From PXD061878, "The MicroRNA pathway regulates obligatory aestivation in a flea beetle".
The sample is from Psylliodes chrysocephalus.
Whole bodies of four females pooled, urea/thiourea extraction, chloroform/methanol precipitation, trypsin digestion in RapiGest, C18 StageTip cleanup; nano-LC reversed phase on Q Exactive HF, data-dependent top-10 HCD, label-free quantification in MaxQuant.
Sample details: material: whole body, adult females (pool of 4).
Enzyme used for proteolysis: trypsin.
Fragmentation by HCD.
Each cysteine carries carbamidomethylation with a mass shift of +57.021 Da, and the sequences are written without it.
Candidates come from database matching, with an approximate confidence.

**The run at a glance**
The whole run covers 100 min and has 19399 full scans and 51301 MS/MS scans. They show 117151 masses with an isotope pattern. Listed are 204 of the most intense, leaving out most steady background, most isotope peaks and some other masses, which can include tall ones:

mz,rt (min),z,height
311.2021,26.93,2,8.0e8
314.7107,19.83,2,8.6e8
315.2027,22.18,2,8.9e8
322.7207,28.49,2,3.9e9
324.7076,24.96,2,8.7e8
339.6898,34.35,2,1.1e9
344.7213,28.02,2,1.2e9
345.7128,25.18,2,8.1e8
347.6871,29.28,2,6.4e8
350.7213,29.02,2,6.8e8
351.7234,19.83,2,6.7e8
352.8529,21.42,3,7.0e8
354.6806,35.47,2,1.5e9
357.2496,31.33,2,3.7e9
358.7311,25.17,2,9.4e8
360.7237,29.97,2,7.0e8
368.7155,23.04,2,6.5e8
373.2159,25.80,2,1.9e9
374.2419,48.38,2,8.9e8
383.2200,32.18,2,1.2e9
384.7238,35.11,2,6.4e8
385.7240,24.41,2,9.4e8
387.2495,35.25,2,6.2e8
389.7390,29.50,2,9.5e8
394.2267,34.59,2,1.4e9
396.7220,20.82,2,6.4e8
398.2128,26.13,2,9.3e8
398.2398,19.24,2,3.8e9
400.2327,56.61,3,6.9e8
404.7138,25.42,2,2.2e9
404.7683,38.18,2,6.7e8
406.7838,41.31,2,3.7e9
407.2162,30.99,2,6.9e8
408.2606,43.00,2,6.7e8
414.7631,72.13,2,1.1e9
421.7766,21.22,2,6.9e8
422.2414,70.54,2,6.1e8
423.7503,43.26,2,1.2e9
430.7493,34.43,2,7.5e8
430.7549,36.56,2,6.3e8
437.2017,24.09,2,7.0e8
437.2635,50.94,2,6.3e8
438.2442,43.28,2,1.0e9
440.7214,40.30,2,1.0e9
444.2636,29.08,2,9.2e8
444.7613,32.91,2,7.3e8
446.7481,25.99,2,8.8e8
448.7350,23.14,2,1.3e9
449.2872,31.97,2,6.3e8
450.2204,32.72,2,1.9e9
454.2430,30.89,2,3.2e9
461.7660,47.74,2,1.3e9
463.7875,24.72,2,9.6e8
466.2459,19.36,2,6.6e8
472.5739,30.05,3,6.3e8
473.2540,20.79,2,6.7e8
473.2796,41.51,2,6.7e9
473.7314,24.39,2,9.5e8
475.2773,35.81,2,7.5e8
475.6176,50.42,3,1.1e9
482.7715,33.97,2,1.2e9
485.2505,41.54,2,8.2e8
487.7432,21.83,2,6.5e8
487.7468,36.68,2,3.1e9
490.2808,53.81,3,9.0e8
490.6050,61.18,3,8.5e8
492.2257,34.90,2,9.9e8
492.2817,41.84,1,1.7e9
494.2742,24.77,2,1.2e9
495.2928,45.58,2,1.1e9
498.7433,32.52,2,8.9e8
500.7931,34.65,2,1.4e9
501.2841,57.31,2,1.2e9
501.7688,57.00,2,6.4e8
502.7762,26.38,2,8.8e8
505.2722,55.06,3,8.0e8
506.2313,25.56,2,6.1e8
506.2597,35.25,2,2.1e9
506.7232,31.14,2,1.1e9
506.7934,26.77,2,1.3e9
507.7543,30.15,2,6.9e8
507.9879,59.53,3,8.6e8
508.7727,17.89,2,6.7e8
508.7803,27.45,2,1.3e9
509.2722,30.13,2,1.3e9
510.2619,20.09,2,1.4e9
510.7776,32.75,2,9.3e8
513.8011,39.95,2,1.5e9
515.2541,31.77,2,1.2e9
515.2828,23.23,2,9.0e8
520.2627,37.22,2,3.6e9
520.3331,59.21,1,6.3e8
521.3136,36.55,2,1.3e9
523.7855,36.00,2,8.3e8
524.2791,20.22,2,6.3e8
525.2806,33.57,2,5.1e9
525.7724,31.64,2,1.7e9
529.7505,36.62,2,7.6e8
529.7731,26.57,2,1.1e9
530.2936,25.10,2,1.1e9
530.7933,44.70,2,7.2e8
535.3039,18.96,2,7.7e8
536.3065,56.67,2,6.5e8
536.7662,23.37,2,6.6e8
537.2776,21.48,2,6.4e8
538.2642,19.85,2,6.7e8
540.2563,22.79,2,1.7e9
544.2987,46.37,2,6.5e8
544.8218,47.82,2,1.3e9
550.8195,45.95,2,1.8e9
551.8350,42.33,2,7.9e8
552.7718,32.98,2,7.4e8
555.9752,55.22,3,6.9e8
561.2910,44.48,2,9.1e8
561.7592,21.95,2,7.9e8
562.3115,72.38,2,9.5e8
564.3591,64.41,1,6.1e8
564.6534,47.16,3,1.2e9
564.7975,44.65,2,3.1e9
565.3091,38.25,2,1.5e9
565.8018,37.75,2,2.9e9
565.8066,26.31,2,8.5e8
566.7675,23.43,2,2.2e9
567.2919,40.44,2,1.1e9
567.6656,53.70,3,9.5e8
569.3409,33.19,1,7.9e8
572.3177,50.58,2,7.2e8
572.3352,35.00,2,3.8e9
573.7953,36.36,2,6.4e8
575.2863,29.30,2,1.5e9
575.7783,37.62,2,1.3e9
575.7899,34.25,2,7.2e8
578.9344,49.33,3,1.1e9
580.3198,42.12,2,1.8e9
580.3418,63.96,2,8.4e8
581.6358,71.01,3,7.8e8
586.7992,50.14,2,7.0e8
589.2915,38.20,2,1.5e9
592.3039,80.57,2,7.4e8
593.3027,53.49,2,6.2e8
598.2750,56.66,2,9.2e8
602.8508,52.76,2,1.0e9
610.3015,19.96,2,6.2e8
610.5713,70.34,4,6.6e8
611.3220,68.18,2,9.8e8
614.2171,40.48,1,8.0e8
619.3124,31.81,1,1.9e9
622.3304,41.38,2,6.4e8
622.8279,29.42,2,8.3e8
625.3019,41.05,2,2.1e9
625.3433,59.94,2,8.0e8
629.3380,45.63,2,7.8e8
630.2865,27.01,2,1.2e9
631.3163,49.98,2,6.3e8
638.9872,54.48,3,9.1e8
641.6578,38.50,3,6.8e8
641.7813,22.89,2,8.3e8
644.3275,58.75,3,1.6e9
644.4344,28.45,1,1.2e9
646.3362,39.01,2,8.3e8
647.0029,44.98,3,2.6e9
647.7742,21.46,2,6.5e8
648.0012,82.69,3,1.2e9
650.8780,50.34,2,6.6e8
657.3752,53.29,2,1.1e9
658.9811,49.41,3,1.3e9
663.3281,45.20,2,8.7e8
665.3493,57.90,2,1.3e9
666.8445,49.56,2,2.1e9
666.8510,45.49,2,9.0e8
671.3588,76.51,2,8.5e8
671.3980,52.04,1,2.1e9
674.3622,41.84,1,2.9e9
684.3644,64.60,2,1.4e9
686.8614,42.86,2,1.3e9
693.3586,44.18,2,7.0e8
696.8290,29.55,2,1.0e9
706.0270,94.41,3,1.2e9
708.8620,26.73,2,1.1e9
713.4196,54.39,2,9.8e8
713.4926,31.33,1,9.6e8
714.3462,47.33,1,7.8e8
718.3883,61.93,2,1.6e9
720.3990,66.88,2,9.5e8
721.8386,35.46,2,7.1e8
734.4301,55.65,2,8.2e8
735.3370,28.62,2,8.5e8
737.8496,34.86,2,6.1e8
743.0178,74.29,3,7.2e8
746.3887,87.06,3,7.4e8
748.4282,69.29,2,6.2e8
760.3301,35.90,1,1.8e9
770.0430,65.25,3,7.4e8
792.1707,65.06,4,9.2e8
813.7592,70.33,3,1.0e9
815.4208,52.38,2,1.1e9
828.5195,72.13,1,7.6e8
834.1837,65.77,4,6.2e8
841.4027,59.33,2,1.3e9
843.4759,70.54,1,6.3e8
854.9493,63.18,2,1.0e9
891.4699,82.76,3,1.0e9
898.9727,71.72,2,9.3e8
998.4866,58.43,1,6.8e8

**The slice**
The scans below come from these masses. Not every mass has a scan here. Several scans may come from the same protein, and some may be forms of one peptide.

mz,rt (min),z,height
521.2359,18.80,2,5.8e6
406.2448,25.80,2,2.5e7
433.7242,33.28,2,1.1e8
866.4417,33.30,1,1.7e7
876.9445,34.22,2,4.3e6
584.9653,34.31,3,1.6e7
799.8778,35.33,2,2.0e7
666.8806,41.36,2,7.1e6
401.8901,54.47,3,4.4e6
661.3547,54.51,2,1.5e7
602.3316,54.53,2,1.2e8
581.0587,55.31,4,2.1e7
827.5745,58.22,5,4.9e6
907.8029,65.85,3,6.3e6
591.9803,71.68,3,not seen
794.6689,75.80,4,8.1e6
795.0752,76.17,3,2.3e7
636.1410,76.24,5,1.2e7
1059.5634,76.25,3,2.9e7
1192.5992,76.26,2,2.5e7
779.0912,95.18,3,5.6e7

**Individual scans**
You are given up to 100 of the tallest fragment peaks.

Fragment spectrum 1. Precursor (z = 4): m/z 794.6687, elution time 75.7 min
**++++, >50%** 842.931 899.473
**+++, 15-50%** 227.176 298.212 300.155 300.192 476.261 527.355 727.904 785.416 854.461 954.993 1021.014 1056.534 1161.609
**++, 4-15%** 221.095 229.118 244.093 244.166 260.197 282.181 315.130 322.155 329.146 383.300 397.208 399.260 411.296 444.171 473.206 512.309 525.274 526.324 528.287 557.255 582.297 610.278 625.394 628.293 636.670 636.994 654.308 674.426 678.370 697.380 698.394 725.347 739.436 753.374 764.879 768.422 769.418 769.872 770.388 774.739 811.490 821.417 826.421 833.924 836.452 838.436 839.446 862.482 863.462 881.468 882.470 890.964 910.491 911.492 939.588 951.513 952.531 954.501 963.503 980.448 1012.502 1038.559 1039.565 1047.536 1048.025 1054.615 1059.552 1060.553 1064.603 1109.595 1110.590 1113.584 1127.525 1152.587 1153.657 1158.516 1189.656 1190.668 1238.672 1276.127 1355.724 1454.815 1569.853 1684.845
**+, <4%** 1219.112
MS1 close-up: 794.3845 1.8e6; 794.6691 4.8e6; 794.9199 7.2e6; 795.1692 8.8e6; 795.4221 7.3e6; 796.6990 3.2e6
Putative IDs:
1. LIAIDVNDPIADQLN(+0.98)DVSDVDKHFPGLLK (confidence 0.99)
Source protein: Inorganic pyrophosphatase (PSYICH_LOCUS2874, A0A9P0CF18)
Marked peaks: 227.18: b2+, 229.12: ID internal, 244.09: DQ internal, 260.20: y2+, 282.18: PIA internal, 298.21: b3+, 300.16: AID internal, 315.13: ADQ internal, 329.15: DVN internal, 383.30: a4+, 397.21: DPIA internal, 411.30: b4+, 444.17: DVND internal, 526.32: b5+, 527.36: y5+, 625.39: b6+, 674.43: y6+, 678.37: y12++, 727.90: y13++, 739.44: b7+, 774.74: y21+++, 785.42: y14++, 811.49: y7+, 833.92: y15-H2O++, 836.45: b8-H2O+, 842.93: y15++, 854.46: b8+, 890.96: y16-NH3++, 899.47: y16++, 939.59: y8+, 951.51: b9+, 954.50: y17-H2O++, 954.99: y17-NH3++, 963.50: y17++, 1012.50: y18-NH3++, 1021.01: y18++, 1047.54: y19-H2O++, 1048.03: y19-NH3++, 1054.62: y9+, 1056.53: y19++, 1064.60: b10+, 1152.59: y21-H2O++, 1153.66: y10+, 1161.61: y21++, 1219.11: y22++, 1276.13: y23++, 1355.72: y12+, 1454.82: y13+, 1684.85: y15+

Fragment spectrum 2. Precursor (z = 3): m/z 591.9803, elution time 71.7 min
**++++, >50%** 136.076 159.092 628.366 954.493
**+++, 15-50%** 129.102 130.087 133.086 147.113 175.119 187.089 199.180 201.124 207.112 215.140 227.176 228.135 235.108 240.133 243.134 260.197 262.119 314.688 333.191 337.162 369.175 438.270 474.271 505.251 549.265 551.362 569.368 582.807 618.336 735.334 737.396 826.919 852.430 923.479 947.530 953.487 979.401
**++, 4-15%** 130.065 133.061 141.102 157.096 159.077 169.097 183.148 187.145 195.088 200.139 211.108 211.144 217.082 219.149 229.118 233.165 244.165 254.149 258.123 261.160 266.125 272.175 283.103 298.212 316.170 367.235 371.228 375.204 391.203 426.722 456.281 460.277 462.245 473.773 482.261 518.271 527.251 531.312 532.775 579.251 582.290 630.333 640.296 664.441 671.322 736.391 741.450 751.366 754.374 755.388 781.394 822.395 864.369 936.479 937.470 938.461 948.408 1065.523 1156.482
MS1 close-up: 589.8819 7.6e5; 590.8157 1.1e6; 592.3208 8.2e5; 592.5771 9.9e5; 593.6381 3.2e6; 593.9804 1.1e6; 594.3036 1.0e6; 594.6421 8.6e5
Putative IDs:
1. ILGTIALIDEGETDWK (confidence 0.95)
Source protein: Inorganic pyrophosphatase (PSYICH_LOCUS2874, A0A9P0CF18)
Marked peaks: 129.10: y1-H2O+, 130.09: y1-NH3+, 147.11: y1+, 159.09: immonium W, 199.18: a2+, 227.18: b2+, 298.21: IAL internal, 316.17: y2-NH3+, 333.19: y2+, 367.24: b4-H2O+, 549.27: y4+, 551.36: b6-H2O+, 569.37: b6+, 664.44: b7-H2O+, 735.33: y6+, 864.37: y7+, 979.40: y8+

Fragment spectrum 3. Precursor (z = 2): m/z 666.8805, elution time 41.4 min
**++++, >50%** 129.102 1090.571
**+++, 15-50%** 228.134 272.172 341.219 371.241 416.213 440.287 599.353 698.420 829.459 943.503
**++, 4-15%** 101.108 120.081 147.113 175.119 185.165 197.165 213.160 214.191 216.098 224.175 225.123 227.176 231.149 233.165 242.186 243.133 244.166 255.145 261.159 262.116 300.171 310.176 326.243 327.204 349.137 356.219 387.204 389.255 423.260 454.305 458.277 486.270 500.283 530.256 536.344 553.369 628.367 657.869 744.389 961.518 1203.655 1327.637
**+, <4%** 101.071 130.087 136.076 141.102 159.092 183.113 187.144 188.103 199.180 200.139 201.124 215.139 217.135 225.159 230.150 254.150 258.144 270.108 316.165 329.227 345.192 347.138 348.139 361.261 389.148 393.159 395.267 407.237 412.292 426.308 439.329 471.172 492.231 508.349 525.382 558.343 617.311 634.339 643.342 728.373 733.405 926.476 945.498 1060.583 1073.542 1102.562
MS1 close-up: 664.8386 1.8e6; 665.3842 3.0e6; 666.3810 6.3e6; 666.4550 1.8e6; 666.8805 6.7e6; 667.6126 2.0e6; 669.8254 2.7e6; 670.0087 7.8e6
Putative IDs:
1. KIFNMVVEVPR picked at isotope +1 (confidence 0.99)
Source protein: Inorganic pyrophosphatase (PSYICH_LOCUS2874, A0A9P0CF18)
Marked peaks: 101.11: a1+, 120.08: immonium F, 175.12: y1+, 214.19: a2+, 224.18: b2-H2O+, 225.16: b2-NH3+, 242.19: b2+, 255.15: y2-NH3+, 272.17: y2+, 361.26: a3+, 371.24: y3+, 389.26: b3+, 393.16: FNM internal, 486.27: b4-NH3+, 492.23: FNMV internal, 500.28: y4+, 599.35: y5+, 617.31: b5-NH3+, 634.34: b5+, 657.87: parent-NH3++, 698.42: y6+, 733.41: b6+, 829.46: y7+, 926.48: y8-NH3+, 943.50: y8+, 961.52: b8+, 1060.58: b9+, 1073.54: y9-NH3+, 1090.57: y9+, 1203.66: y10+

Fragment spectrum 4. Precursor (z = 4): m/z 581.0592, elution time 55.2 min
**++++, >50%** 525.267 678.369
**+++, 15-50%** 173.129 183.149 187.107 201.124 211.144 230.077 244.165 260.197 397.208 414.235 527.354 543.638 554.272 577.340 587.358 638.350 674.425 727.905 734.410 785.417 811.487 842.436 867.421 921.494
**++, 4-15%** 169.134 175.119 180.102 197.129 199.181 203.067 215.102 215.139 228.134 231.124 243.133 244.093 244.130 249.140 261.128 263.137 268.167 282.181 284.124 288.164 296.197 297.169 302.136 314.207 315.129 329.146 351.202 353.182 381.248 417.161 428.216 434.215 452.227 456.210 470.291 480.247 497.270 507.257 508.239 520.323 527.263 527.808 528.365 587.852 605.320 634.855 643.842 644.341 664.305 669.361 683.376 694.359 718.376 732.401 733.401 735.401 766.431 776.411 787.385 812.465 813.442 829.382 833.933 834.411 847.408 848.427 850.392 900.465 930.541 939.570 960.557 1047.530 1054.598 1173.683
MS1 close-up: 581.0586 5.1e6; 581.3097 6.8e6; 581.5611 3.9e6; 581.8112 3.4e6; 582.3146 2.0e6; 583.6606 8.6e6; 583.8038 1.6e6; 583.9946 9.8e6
Relative to scan 1, this peptide measures about 854.44 Da lighter. Shared peaks include that scan's y5+, y6+, y7+, y8+, y9+, y12++, y13++ and y14++.
Putative IDs:
1. PIADQLNDVSDVDKHFPGLLK (confidence 0.99)
Source protein: Inorganic pyrophosphatase (PSYICH_LOCUS2874, A0A9P0CF18)
Marked peaks: 183.15: a2+, 187.11: VS internal, 203.07: SD internal, 211.14: b2+, 215.10: DV internal, 228.13: LN internal, 230.08: ND internal, 244.09: DQ internal, 244.13: DK internal, 260.20: y2+, 268.17: PGL internal, 282.18: b3+, 284.12: DVS-H2O internal, 302.14: DVS internal, 315.13: ADQ internal, 329.15: NDV internal, 381.25: PGLL internal, 397.21: b4+, 417.16: DVSD internal, 428.22: IADQ internal, 470.29: y8++, 497.27: a5+, 507.26: b5-H2O+, 508.24: b5-NH3+, 525.27: b5+, 527.35: y5+, 527.81: y9++, 577.34: y10++, 634.86: y11++, 638.35: b6+, 669.36: y12-H2O++, 674.43: y6+, 678.37: y12++, 727.91: y13++, 776.41: y14-H2O++, 785.42: y14++, 811.49: y7+, 833.93: y15-NH3++, 842.44: y15++, 850.39: b8-NH3+, 867.42: b8+, 939.57: y8+, 1047.53: y19-NH3++, 1054.60: y9+

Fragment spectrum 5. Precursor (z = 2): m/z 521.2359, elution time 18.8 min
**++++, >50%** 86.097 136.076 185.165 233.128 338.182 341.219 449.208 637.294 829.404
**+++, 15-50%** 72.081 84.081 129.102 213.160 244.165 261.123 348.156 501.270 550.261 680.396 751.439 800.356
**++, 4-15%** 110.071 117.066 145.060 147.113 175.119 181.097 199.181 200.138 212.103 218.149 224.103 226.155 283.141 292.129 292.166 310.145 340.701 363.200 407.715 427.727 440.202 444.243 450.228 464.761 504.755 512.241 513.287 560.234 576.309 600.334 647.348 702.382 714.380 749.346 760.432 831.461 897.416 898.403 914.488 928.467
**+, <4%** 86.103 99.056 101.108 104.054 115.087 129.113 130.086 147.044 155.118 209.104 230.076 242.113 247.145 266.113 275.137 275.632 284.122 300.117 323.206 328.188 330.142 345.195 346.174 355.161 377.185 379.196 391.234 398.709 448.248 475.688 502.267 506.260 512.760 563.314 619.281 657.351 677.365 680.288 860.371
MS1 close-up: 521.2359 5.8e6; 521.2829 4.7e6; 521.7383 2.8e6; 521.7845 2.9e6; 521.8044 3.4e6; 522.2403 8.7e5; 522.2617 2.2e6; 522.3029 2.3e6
Putative IDs:
1. GSPYSPDYR (confidence 0.99)
Source protein: Inorganic pyrophosphatase (PSYICH_LOCUS2874, A0A9P0CF18)
Marked peaks: 117.07: a2+, 129.11: immonium R, 136.08: immonium Y, 145.06: b2+, 175.12: y1+, 224.10: b3-H2O+, 242.11: b3+, 275.63: y4++, 300.12: SPD internal, 310.15: y5-H2O++, 330.14: SPY-H2O internal, 338.18: y2+, 348.16: SPY internal, 440.20: y7-H2O++, 449.21: y7++, 550.26: y4+, 560.23: PYSPD internal, 619.28: y5-H2O+, 637.29: y5+, 800.36: y6+, 897.42: y7+
Likely also present: LVDGGVGPEAK (2+), giving 147.11: y1+, 213.16: b2+, 218.15: y2+, 328.19: b3+, 444.24: y4+, 501.27: y5+, 600.33: y6+, 657.35: y7+, 714.38: y8+, 829.40: y9+, 928.47: y10+

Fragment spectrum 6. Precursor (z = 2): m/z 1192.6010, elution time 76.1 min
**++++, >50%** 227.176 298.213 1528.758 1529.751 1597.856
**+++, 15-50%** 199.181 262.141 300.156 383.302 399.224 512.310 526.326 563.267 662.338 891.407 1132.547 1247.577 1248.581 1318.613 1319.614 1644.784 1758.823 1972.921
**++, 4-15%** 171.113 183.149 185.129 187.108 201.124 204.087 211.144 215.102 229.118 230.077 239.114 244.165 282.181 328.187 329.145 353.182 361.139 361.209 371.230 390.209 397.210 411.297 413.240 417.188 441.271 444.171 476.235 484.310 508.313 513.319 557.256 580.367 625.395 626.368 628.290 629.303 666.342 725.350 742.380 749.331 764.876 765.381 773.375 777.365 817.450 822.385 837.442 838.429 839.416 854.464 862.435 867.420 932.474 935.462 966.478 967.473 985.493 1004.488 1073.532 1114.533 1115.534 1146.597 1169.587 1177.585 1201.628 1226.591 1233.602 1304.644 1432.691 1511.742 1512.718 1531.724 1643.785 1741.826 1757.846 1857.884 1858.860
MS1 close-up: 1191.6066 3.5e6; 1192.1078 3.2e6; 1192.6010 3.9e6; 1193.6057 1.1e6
Putative IDs:
1. LIAIDVN(+0.98)DPIADQLNDVSDVDK picked at isotope +1 (confidence 0.80)
2. LIAIDVNDPIADQLNDVSDVDK picked at isotope +2 (confidence 0.10)
A deamidated peptide is hard to tell from a heavier isotope of the unmodified one.
Source protein: Inorganic pyrophosphatase (PSYICH_LOCUS2874, A0A9P0CF18)
Marked peaks (best match): 183.15: PI-CO internal, 185.13: IA internal, 187.11: VS internal, 199.18: a2+, 201.12: ID-CO internal, 211.14: PI internal, 215.10: DV internal, 227.18: b2+, 229.12: ID internal, 230.08: ND internal, 262.14: y2+, 282.18: PIA internal, 298.21: b3+, 300.16: AID internal, 328.19: IDV internal, 329.15: NDV internal, 361.21: y3+, 383.30: a4+, 397.21: DPIA internal, 399.22: AIDV internal, 411.30: b4+, 413.24: IAID internal, 476.24: y4+, 508.31: b5-H2O+, 526.33: b5+, 563.27: y5+, 625.40: b6+, 662.34: y6+, 764.88: y14++, 765.38: y14++ M+1, 777.37: y7+, 822.39: y15++, 837.44: b8-H2O+, 838.43: b8-NH3+, 891.41: y8+, 935.46: b9-NH3+, 1004.49: y9+, 1114.53: y10-H2O+, 1115.53: y10-NH3+, 1132.55: y10+, 1247.58: y11+, 1248.58: y11+ M+1, 1318.61: y12+, 1319.61: y12+ M+1, 1511.74: y14-NH3+, 1528.76: y14+, 1529.75: y14+ M+1, 1643.79: y15+, 1644.78: y15+ M+1, 1758.82: y16+, 1857.88: y17+, 1972.92: y18+

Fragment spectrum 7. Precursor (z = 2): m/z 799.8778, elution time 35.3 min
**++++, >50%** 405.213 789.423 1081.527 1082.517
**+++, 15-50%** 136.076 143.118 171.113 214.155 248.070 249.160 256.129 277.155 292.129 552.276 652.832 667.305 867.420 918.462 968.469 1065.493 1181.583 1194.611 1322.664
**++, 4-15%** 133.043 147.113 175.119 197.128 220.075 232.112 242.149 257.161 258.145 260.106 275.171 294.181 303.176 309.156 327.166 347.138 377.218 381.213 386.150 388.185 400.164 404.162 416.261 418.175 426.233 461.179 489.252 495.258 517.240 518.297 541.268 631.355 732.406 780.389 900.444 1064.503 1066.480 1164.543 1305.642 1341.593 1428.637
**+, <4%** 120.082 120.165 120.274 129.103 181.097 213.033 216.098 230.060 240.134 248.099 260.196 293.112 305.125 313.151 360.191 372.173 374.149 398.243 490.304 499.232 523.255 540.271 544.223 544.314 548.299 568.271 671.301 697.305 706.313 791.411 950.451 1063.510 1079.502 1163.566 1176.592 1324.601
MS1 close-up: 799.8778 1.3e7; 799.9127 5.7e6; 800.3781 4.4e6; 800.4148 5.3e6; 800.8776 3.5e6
Putative IDs:
1. GISCVNTSLDGNSFK (confidence 0.99)
Source protein: Inorganic pyrophosphatase (PSYICH_LOCUS2874, A0A9P0CF18)
Marked peaks: 120.08: immonium F, 129.10: y1-H2O+, 133.04: immonium C(cam), 143.12: a2+, 147.11: y1+, 171.11: b2+, 240.13: b3-H2O+, 258.15: b3+, 277.16: y2-NH3+, 294.18: y2+, 347.14: SCV internal, 374.15: CVN internal, 381.21: y3+, 400.16: b4-H2O+, 418.18: b4+, 461.18: SCVN internal, 489.25: a5+, 495.26: y4+, 499.23: b5-H2O+, 517.24: b5+, 552.28: y5+, 667.31: y6+, 706.31: y13-NH3++, 780.39: y7+, 867.42: y8+, 950.45: y9-H2O+, 968.47: y9+, 1064.50: y10-H2O+, 1065.49: y10-NH3+, 1082.52: y10+, 1163.57: y11-H2O+, 1164.54: y11-NH3+, 1181.58: y11+, 1428.64: y13+
Likely also present: IYQIYEGTSQIQR (2+), giving 175.12: y1+, 303.18: y2+, 405.21: b3+, 416.26: y3+, 518.30: b4+, 631.36: y5+, 789.42: y7+, 918.46: y8+, 1081.53: y9+, 1194.61: y10+, 1322.66: y11+

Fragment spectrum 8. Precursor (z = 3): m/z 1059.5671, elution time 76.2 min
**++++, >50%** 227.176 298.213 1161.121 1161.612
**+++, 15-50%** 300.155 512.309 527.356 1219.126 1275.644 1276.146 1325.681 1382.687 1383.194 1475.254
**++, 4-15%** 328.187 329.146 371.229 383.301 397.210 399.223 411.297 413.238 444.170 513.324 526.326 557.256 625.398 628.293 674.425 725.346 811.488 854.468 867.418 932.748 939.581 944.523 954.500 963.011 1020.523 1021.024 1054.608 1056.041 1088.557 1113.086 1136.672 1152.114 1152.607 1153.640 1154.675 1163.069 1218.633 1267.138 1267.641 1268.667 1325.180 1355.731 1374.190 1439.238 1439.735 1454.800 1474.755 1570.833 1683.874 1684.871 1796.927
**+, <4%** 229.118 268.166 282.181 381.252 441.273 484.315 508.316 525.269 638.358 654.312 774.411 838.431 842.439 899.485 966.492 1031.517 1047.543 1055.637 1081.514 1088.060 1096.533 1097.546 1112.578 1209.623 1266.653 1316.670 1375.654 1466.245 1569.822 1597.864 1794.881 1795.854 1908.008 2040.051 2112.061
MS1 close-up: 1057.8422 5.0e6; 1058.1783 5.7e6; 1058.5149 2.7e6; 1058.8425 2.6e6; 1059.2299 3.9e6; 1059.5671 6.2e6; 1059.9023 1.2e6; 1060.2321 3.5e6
Putative IDs:
1. LIAIDVNDPIADQLNDVSDVDKHFPGLLK picked at isotope +2 (confidence 0.99)
Source protein: Inorganic pyrophosphatase (PSYICH_LOCUS2874, A0A9P0CF18)
Marked peaks: 227.18: b2+, 229.12: ID internal, 268.17: PGL internal, 282.18: PIA internal, 298.21: b3+, 300.16: AID internal, 328.19: IDV internal, 329.15: DVN internal, 381.25: PGLL internal, 383.30: a4+, 397.21: DPIA internal, 399.22: AIDV internal, 411.30: b4+, 413.24: IAID internal, 444.17: DVND internal, 508.32: b5-H2O+, 525.27: PIADQ internal, 526.33: b5+, 527.36: y5+, 625.40: b6+, 674.43: y6+, 811.49: y7+, 842.44: y15++, 854.47: b8+, 939.58: y8+, 954.50: y17-NH3++, 963.01: y17++, 1020.52: y18++, 1021.02: y18++ M+1, 1047.54: y19-NH3++, 1054.61: y9+, 1056.04: y19++, 1112.58: y20++, 1113.09: y20++ M+1, 1152.11: y21-H2O++, 1152.61: y21-NH3++, 1161.12: y21++, 1209.62: y22-H2O++, 1218.63: y22++, 1219.13: y22++ M+1, 1266.65: y23-H2O++, 1267.14: y23-NH3++, 1267.64: y23-NH3++ M+1, 1275.64: y23++, 1276.15: y23++ M+1, 1316.67: y24-NH3++, 1325.18: y24++, 1325.68: y24++ M+1, 1355.73: y12+, 1374.19: y25-NH3++, 1382.69: y25++, 1383.19: y25++ M+1, 1439.24: y26++, 1439.74: y26++ M+1, 1454.80: y13+, 1466.25: y27-NH3++, 1474.76: y27++, 1475.25: y27++ M+1, 1569.82: y14+, 1570.83: y14+ M+1, 1683.87: y15+, 1684.87: y15+ M+1, 1908.01: y17-NH3+, 2040.05: y18+

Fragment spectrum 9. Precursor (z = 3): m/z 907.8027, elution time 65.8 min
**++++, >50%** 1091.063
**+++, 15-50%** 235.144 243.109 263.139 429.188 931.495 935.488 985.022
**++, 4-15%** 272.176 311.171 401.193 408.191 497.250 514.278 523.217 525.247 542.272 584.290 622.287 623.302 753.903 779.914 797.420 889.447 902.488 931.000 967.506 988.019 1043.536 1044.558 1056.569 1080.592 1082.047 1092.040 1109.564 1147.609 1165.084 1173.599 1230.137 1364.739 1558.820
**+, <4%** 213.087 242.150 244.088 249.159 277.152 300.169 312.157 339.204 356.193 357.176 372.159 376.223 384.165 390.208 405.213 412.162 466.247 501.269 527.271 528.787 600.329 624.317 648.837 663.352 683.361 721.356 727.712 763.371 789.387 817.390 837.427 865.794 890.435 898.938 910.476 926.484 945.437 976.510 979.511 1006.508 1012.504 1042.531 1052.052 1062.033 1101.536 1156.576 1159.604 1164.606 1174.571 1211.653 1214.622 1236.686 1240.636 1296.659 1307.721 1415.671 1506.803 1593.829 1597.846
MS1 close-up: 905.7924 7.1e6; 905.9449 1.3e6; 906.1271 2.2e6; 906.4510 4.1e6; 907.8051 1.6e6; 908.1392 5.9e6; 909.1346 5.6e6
Putative IDs:
1. VYIQDQNGPISPLHDIPLVVDCTK (confidence 0.99)
Source protein: Inorganic pyrophosphatase (PSYICH_LOCUS2874, A0A9P0CF18)
Marked peaks: 235.14: a2+, 263.14: b2+, 357.18: IQD internal, 376.22: b3+, 405.21: YIQ internal, 408.19: y3+, 466.25: y8++, 514.28: y9-NH3++, 523.22: y4+, 622.29: y5+, 648.84: y11++, 721.36: y6+, 753.90: y13++, 797.42: y14++, 902.49: y16++, 931.00: y17++, 931.50: y8+, 935.49: b17-H2O++, 979.51: y18-NH3++, 988.02: y18++, 1043.54: y19-NH3++, 1052.05: y19++, 1109.56: y20++, 1159.60: y10+, 1165.08: y21-NH3++, 1173.60: y21++, 1230.14: y22++, 1296.66: y11+, 1506.80: y13+, 1593.83: y14+

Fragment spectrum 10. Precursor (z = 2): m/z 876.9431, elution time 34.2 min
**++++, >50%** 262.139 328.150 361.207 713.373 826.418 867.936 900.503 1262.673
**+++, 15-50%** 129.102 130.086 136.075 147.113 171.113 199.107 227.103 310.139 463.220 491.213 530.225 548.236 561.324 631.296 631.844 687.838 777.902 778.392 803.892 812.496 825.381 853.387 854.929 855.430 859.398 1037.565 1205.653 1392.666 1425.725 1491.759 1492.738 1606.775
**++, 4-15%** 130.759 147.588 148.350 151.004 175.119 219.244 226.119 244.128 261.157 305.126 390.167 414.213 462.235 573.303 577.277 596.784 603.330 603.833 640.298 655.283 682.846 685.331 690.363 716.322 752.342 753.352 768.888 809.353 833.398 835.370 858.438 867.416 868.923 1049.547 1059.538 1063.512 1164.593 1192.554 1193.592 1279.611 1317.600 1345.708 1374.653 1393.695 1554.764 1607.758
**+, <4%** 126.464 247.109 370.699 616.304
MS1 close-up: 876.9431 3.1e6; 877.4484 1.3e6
Putative IDs:
1. TPEYGPAHPIESIVDK (confidence 0.99)
Source protein: Inorganic pyrophosphatase (PSYICH_LOCUS2874, A0A9P0CF18)
Marked peaks: 129.10: y1-H2O+, 130.09: y1-NH3+, 136.08: immonium Y, 147.11: y1+, 171.11: a2+, 199.11: b2+, 226.12: GPA internal, 227.10: PE internal, 244.13: y2-H2O+, 262.14: y2+, 310.14: b3-H2O+, 328.15: b3+, 361.21: y3+, 390.17: PEY internal, 463.22: a4+, 491.21: b4+, 530.23: b5-H2O+, 548.24: b5+, 561.32: y5+, 596.78: b11++, 603.33: y11++, 603.83: y11++ M+1, 631.30: b12-H2O++, 631.84: y12++, 640.30: b12++, 687.84: b13-H2O++, 690.36: y6+, 713.37: y13++, 716.32: b7+, 768.89: y14-H2O++, 777.90: y14++, 803.89: b15++, 826.42: y15++, 835.37: b8-H2O+, 853.39: b8+, 867.94: parent-H2O++, 900.50: y8+, 1037.57: y9+, 1063.51: b10+, 1192.55: b11+, 1205.65: y11+, 1262.67: y12+, 1279.61: b12+, 1374.65: b13-H2O+, 1392.67: b13+, 1425.73: y13+, 1491.76: b14+, 1554.76: y14+, 1606.78: b15+

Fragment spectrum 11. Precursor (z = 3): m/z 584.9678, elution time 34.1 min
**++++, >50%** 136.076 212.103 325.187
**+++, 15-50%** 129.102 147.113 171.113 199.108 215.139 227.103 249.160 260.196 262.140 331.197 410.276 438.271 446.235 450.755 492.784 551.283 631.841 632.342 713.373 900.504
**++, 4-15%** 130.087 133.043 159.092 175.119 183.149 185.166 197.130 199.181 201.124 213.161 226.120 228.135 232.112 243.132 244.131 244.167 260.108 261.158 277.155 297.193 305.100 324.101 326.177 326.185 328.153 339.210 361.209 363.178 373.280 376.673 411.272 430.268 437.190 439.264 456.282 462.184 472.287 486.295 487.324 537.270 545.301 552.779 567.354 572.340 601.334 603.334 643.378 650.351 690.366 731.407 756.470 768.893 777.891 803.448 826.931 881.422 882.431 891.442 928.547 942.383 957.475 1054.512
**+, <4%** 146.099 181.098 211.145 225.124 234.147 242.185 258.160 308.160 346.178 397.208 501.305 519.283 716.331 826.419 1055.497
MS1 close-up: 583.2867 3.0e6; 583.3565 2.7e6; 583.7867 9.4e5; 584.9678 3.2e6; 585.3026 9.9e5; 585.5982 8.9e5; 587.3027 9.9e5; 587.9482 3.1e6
Same neutral mass as scan 10, at another charge and at about the same time. The peaks in common include scan 10's y3+, y6+, y8+, y11++, y12++, y13++, y14++ and y15++.
Putative IDs:
1. TPEYGPAHPIESIVDK (confidence 0.99)
Source protein: Inorganic pyrophosphatase (PSYICH_LOCUS2874, A0A9P0CF18)
Marked peaks: 129.10: y1-H2O+, 130.09: y1-NH3+, 136.08: immonium Y, 147.11: y1+, 171.11: a2+, 181.10: b2-H2O+, 199.11: b2+, 226.12: GPA internal, 244.13: y2-H2O+, 262.14: y2+, 328.15: b3+, 361.21: y3+, 363.18: GPAH internal, 450.76: y8++, 456.28: y4-H2O+, 519.28: y9++, 551.28: y15+++, 603.33: y11++, 631.84: y12++, 690.37: y6+, 713.37: y13++, 716.33: b7+, 768.89: y14-H2O++, 777.89: y14++, 803.45: y7+, 826.42: y15++, 900.50: y8+
Likely also present: IYCVMAVPSK (2+), giving 234.15: y2+, 277.16: b2+, 331.20: y3+, 430.27: y4+, 501.31: y5+, 632.34: y6+, 731.41: y7+, 891.44: y8+, 1054.51: y9+

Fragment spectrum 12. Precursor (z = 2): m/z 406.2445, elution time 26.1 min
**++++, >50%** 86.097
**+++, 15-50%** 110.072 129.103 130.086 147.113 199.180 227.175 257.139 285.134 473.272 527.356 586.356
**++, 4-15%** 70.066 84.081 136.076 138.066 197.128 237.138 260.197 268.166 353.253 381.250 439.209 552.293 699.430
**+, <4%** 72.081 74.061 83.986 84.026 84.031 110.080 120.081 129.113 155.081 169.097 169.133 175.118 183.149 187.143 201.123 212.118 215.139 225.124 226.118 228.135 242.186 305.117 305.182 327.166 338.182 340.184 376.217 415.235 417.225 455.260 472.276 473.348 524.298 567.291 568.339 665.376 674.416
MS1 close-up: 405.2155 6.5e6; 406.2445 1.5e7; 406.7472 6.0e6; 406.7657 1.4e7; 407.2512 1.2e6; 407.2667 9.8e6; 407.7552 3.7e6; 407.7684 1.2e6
Putative IDs:
1. HFPGLLK (confidence 0.98)
Source protein: Inorganic pyrophosphatase (PSYICH_LOCUS2874, A0A9P0CF18)
Marked peaks: 70.07: immonium P, 84.08: immonium K-NH3, 86.10: immonium L/I, 110.07: immonium H, 120.08: immonium F, 129.10: y1-H2O+, 130.09: y1-NH3+, 147.11: y1+, 155.08: PG internal, 242.19: y2-H2O+, 257.14: a2+, 260.20: y2+, 268.17: PGL internal, 285.13: b2+, 381.25: PGLL internal, 415.24: FPGL internal, 439.21: b4+, 524.30: a5+, 527.36: y5+, 552.29: b5+, 665.38: b6+
Likely also present: ILIPAGTK (2+), giving 227.18: b2+, 305.18: y3+, 376.22: y4+, 473.27: y5+, 586.36: y6+

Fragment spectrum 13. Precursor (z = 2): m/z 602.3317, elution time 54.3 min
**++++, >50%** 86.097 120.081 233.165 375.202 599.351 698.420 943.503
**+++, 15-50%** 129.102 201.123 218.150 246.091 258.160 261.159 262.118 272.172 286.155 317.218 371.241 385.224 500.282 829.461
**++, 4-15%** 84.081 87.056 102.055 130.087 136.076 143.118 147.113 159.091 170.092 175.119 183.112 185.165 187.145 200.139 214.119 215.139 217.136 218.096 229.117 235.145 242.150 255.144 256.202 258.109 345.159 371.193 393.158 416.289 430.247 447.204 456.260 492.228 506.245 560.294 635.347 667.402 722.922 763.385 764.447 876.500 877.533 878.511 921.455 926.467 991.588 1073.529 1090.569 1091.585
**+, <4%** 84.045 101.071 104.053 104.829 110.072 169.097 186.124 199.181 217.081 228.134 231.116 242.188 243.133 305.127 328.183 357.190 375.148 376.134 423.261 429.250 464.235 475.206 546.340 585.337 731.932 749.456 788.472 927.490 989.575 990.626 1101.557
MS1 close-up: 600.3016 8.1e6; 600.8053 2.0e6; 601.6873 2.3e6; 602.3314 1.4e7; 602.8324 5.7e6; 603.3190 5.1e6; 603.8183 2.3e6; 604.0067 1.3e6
Putative IDs:
1. IFNMVVEVPR (confidence 0.99)
Source protein: Inorganic pyrophosphatase (PSYICH_LOCUS2874, A0A9P0CF18)
Marked peaks: 84.05: immonium E-H2O, 86.10: immonium L/I, 87.06: immonium N, 102.06: immonium E, 104.05: immonium M, 120.08: immonium F, 175.12: y1+, 201.12: VE-CO internal, 218.10: NM-CO internal, 229.12: VE internal, 231.12: MV internal, 233.17: a2+, 246.09: NM internal, 255.14: y2-NH3+, 261.16: b2+, 262.12: FN internal, 272.17: y2+, 345.16: NMV internal, 357.19: b3-H2O+, 371.24: y3+, 375.20: b3+, 393.16: FNM internal, 492.23: FNMV internal, 500.28: y4+, 506.25: b4+, 599.35: y5+, 698.42: y6+, 829.46: y7+, 943.50: y8+, 1090.57: y9+

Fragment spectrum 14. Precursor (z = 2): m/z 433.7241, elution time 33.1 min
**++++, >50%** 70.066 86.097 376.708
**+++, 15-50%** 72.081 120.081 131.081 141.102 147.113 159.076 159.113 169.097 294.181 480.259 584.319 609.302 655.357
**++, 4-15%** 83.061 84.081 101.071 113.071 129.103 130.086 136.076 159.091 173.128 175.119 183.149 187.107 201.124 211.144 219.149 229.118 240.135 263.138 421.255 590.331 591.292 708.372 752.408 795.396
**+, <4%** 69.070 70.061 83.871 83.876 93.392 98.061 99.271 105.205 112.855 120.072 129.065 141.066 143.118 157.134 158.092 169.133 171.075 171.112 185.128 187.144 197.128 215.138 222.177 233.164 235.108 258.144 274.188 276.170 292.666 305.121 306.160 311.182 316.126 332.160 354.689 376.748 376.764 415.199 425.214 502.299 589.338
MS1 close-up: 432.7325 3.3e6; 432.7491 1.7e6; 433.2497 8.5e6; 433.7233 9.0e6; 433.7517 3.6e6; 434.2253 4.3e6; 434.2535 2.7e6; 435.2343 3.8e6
Putative IDs:
1. ASVEWFK (confidence 0.99)
Source protein: Inorganic pyrophosphatase (PSYICH_LOCUS2874, A0A9P0CF18)
Marked peaks: 72.08: immonium V, 84.08: immonium K-NH3, 120.08: immonium F, 129.10: y1-H2O+, 130.09: y1-NH3+, 131.08: a2+, 141.07: b2-H2O+, 147.11: y1+, 159.08: b2+, 159.09: immonium W, 240.14: b3-H2O+, 258.14: b3+, 276.17: y2-H2O+, 294.18: y2+, 354.69: y5++, 415.20: VEW internal, 425.21: parent-NH3++, 480.26: y3+, 591.29: y4-H2O+, 609.30: y4+, 708.37: y5+, 795.40: y6+
Likely also present: IPAYFVR (2+), giving 175.12: y1+, 211.14: b2+, 274.19: y2+, 421.26: y3+, 584.32: y4+, 655.36: y5+, 752.41: y6+

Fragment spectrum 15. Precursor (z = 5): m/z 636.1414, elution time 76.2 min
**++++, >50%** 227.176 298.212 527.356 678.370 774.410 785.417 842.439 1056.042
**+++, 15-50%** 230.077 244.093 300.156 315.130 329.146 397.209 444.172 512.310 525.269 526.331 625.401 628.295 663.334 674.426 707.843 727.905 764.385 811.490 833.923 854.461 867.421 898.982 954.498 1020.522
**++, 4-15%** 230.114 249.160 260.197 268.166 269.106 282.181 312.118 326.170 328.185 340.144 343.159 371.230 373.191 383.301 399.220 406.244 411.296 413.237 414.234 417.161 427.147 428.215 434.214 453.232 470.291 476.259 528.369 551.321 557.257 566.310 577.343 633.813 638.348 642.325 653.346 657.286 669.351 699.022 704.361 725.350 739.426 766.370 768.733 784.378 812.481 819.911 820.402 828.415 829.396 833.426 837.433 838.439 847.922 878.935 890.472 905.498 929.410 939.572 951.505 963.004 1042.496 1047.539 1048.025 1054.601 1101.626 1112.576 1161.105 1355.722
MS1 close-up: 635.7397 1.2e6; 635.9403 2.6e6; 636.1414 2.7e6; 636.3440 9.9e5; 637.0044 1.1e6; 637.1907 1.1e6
Putative IDs:
1. LIAIDVNDPIADQLNDVSDVDKHFPGLLK picked at isotope +2 (confidence 0.99)
Source protein: Inorganic pyrophosphatase (PSYICH_LOCUS2874, A0A9P0CF18)
Marked peaks: 227.18: b2+, 230.08: ND internal, 244.09: DQ internal, 260.20: y2+, 268.17: PGL internal, 282.18: PIA internal, 298.21: b3+, 300.16: AID internal, 315.13: ADQ internal, 326.17: DPI internal, 328.19: IDV internal, 329.15: DVN internal, 343.16: LND internal, 383.30: a4+, 397.21: DPIA internal, 406.24: y7++, 411.30: b4+, 413.24: IAID internal, 417.16: DVSD internal, 428.22: IADQ internal, 444.17: DVND internal, 470.29: y8++, 525.27: PIADQ internal, 526.33: b5+, 527.36: y5+, 577.34: y10++, 625.40: b6+, 638.35: PIADQL internal, 674.43: y6+, 678.37: y12++, 704.36: y19+++, 727.91: y13++, 739.43: b7+, 774.41: y21+++, 785.42: y14++, 811.49: y7+, 833.43: y15-H2O++, 833.92: y15-NH3++, 837.43: b8-NH3+, 838.44: b8-NH3+ M+1, 842.44: y15++, 854.46: b8+, 890.47: y16-NH3++, 898.98: y16++, 939.57: y8+, 951.51: b9+, 954.50: y17-NH3++, 963.00: y17++, 1020.52: y18++, 1047.54: y19-NH3++, 1054.60: y9+, 1056.04: y19++, 1112.58: y20++, 1161.11: y21++, 1355.72: y12+

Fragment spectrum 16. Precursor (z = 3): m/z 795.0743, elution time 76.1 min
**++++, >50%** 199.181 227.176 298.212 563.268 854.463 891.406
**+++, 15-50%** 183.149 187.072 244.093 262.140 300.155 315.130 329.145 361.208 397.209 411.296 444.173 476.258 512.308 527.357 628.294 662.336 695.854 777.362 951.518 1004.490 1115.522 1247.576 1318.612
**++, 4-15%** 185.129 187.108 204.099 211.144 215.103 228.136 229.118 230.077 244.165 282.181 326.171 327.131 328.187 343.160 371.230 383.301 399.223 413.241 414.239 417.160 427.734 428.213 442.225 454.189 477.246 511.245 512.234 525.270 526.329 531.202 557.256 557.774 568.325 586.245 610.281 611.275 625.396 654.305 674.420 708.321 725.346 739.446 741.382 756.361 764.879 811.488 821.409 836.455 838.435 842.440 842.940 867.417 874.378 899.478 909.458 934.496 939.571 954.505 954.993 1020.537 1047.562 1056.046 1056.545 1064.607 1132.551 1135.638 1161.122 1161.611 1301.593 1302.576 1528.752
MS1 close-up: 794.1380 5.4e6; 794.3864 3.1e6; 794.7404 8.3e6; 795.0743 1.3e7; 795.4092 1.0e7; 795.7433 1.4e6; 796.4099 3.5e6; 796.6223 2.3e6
Putative IDs:
1. LIAIDVNDPIADQLNDVSDVDK picked at isotope +1 (confidence 0.99)
Source protein: Inorganic pyrophosphatase (PSYICH_LOCUS2874, A0A9P0CF18)
Marked peaks: 183.15: PI-CO internal, 185.13: IA internal, 187.07: AD internal, 187.11: VS internal, 199.18: a2+, 211.14: PI internal, 215.10: DV internal, 227.18: b2+, 228.14: LN internal, 229.12: ID internal, 230.08: ND internal, 244.09: DQ internal, 262.14: y2+, 282.18: PIA internal, 298.21: b3+, 300.16: AID internal, 315.13: ADQ internal, 326.17: DPI internal, 327.13: NDP internal, 328.19: IDV internal, 329.15: DVN internal, 343.16: LND internal, 361.21: y3+, 383.30: a4+, 397.21: DPIA internal, 399.22: AIDV internal, 411.30: b4+, 413.24: IAID internal, 417.16: DVSD internal, 428.21: IADQ internal, 444.17: DVND internal, 525.27: PIADQ internal, 526.33: b5+, 557.77: y10-H2O++, 563.27: y5+, 625.40: b6+, 662.34: y6+, 756.36: y14-NH3++, 764.88: y14++, 777.36: y7+, 836.46: b8-H2O+, 854.46: b8+, 874.38: y8-NH3+, 891.41: y8+, 934.50: b9-NH3+, 951.52: b9+, 1004.49: y9+, 1064.61: b10+, 1115.52: y10-NH3+, 1132.55: y10+, 1135.64: b11+, 1247.58: y11+, 1301.59: y12-NH3+, 1318.61: y12+, 1528.75: y14+

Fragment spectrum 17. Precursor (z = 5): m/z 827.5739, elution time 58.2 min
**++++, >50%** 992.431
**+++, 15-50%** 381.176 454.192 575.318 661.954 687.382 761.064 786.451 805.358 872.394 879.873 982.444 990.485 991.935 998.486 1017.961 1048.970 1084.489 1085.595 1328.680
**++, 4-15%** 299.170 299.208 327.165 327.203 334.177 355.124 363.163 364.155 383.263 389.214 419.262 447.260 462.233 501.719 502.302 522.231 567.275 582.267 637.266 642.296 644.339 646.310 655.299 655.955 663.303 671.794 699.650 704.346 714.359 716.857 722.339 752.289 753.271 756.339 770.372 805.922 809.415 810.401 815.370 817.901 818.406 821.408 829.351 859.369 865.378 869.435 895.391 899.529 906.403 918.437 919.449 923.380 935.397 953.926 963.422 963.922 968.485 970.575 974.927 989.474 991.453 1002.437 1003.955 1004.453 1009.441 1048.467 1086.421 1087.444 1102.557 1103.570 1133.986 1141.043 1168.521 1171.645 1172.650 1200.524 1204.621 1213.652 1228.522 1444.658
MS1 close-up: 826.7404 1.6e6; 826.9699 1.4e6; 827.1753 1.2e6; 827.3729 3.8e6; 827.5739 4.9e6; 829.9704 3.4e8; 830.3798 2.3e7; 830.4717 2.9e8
Putative IDs:
1. FVANCFPHHGYIWNYGALPQTWENPEHLDDGTGCK picked at isotope +3 (confidence 0.90)
Source protein: Inorganic pyrophosphatase (PSYICH_LOCUS2874, A0A9P0CF18)
Marked peaks: 327.17: PQT internal, 334.18: GYI internal, 501.72: y9++, 522.23: y5+, 637.27: y6+, 655.30: b16+++, 661.95: y17+++, 671.79: y12++, 699.65: y18+++, 722.34: b12++, 752.29: y7+, 815.37: b13++, 829.35: y14++, 865.38: y8+, 872.39: b14++, 879.87: y15++, 935.40: y16-NH3++, 953.93: b15++, 982.44: b16++, 992.43: y17++, 1002.44: y9+, 1009.44: b17-NH3++, 1017.96: b17++, 1048.97: y18++, 1084.49: y19++, 1228.52: y11+

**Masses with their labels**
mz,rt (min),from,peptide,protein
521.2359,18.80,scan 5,GSPYSPDYR,Inorganic pyrophosphatase (A0A9P0CF18)
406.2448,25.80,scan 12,HFPGLLK,Inorganic pyrophosphatase (A0A9P0CF18)
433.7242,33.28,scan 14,ASVEWFK,Inorganic pyrophosphatase (A0A9P0CF18)
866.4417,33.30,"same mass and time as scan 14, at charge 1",ASVEWFK,Inorganic pyrophosphatase (A0A9P0CF18)
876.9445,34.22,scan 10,TPEYGPAHPIESIVDK,Inorganic pyrophosphatase (A0A9P0CF18)
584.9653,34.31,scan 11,TPEYGPAHPIESIVDK,Inorganic pyrophosphatase (A0A9P0CF18)
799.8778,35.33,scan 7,GISCVNTSLDGNSFK,Inorganic pyrophosphatase (A0A9P0CF18)
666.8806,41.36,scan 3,KIFNMVVEVPR picked at isotope +1,Inorganic pyrophosphatase (A0A9P0CF18)
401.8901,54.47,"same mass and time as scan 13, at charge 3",IFNMVVEVPR,Inorganic pyrophosphatase (A0A9P0CF18)
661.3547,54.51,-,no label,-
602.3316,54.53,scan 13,IFNMVVEVPR,Inorganic pyrophosphatase (A0A9P0CF18)
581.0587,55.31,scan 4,PIADQLNDVSDVDKHFPGLLK,Inorganic pyrophosphatase (A0A9P0CF18)
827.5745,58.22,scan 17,FVANCFPHHGYIWNYGALPQTWENPEHLDDGTGCK picked at isotope +3,Inorganic pyrophosphatase (A0A9P0CF18)
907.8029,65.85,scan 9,VYIQDQNGPISPLHDIPLVVDCTK,Inorganic pyrophosphatase (A0A9P0CF18)
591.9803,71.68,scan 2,ILGTIALIDEGETDWK,Inorganic pyrophosphatase (A0A9P0CF18)
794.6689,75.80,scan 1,LIAIDVNDPIADQLN(+0.98)DVSDVDKHFPGLLK,Inorganic pyrophosphatase (A0A9P0CF18)
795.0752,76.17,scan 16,LIAIDVNDPIADQLNDVSDVDK picked at isotope +1,Inorganic pyrophosphatase (A0A9P0CF18)
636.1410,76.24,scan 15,LIAIDVNDPIADQLNDVSDVDKHFPGLLK picked at isotope +2,Inorganic pyrophosphatase (A0A9P0CF18)
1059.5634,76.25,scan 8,LIAIDVNDPIADQLNDVSDVDKHFPGLLK picked at isotope +2,Inorganic pyrophosphatase (A0A9P0CF18)
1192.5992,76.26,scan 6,LIAIDVN(+0.98)DPIADQLNDVSDVDK picked at isotope +1 (uncertain),Inorganic pyrophosphatase (A0A9P0CF18)
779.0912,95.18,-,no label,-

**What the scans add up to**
- Scans 1, 2, 3, 4, 5, 6, 7, 8, 9, 10, 11, 12, 13, 14, 15, 16 and 17: 13 peptides of Inorganic pyrophosphatase (PSYICH_LOCUS2874, A0A9P0CF18). These scans cover residues 61-104, 132-166, 192-243, 291-305 and 318-333 of its 345 residues.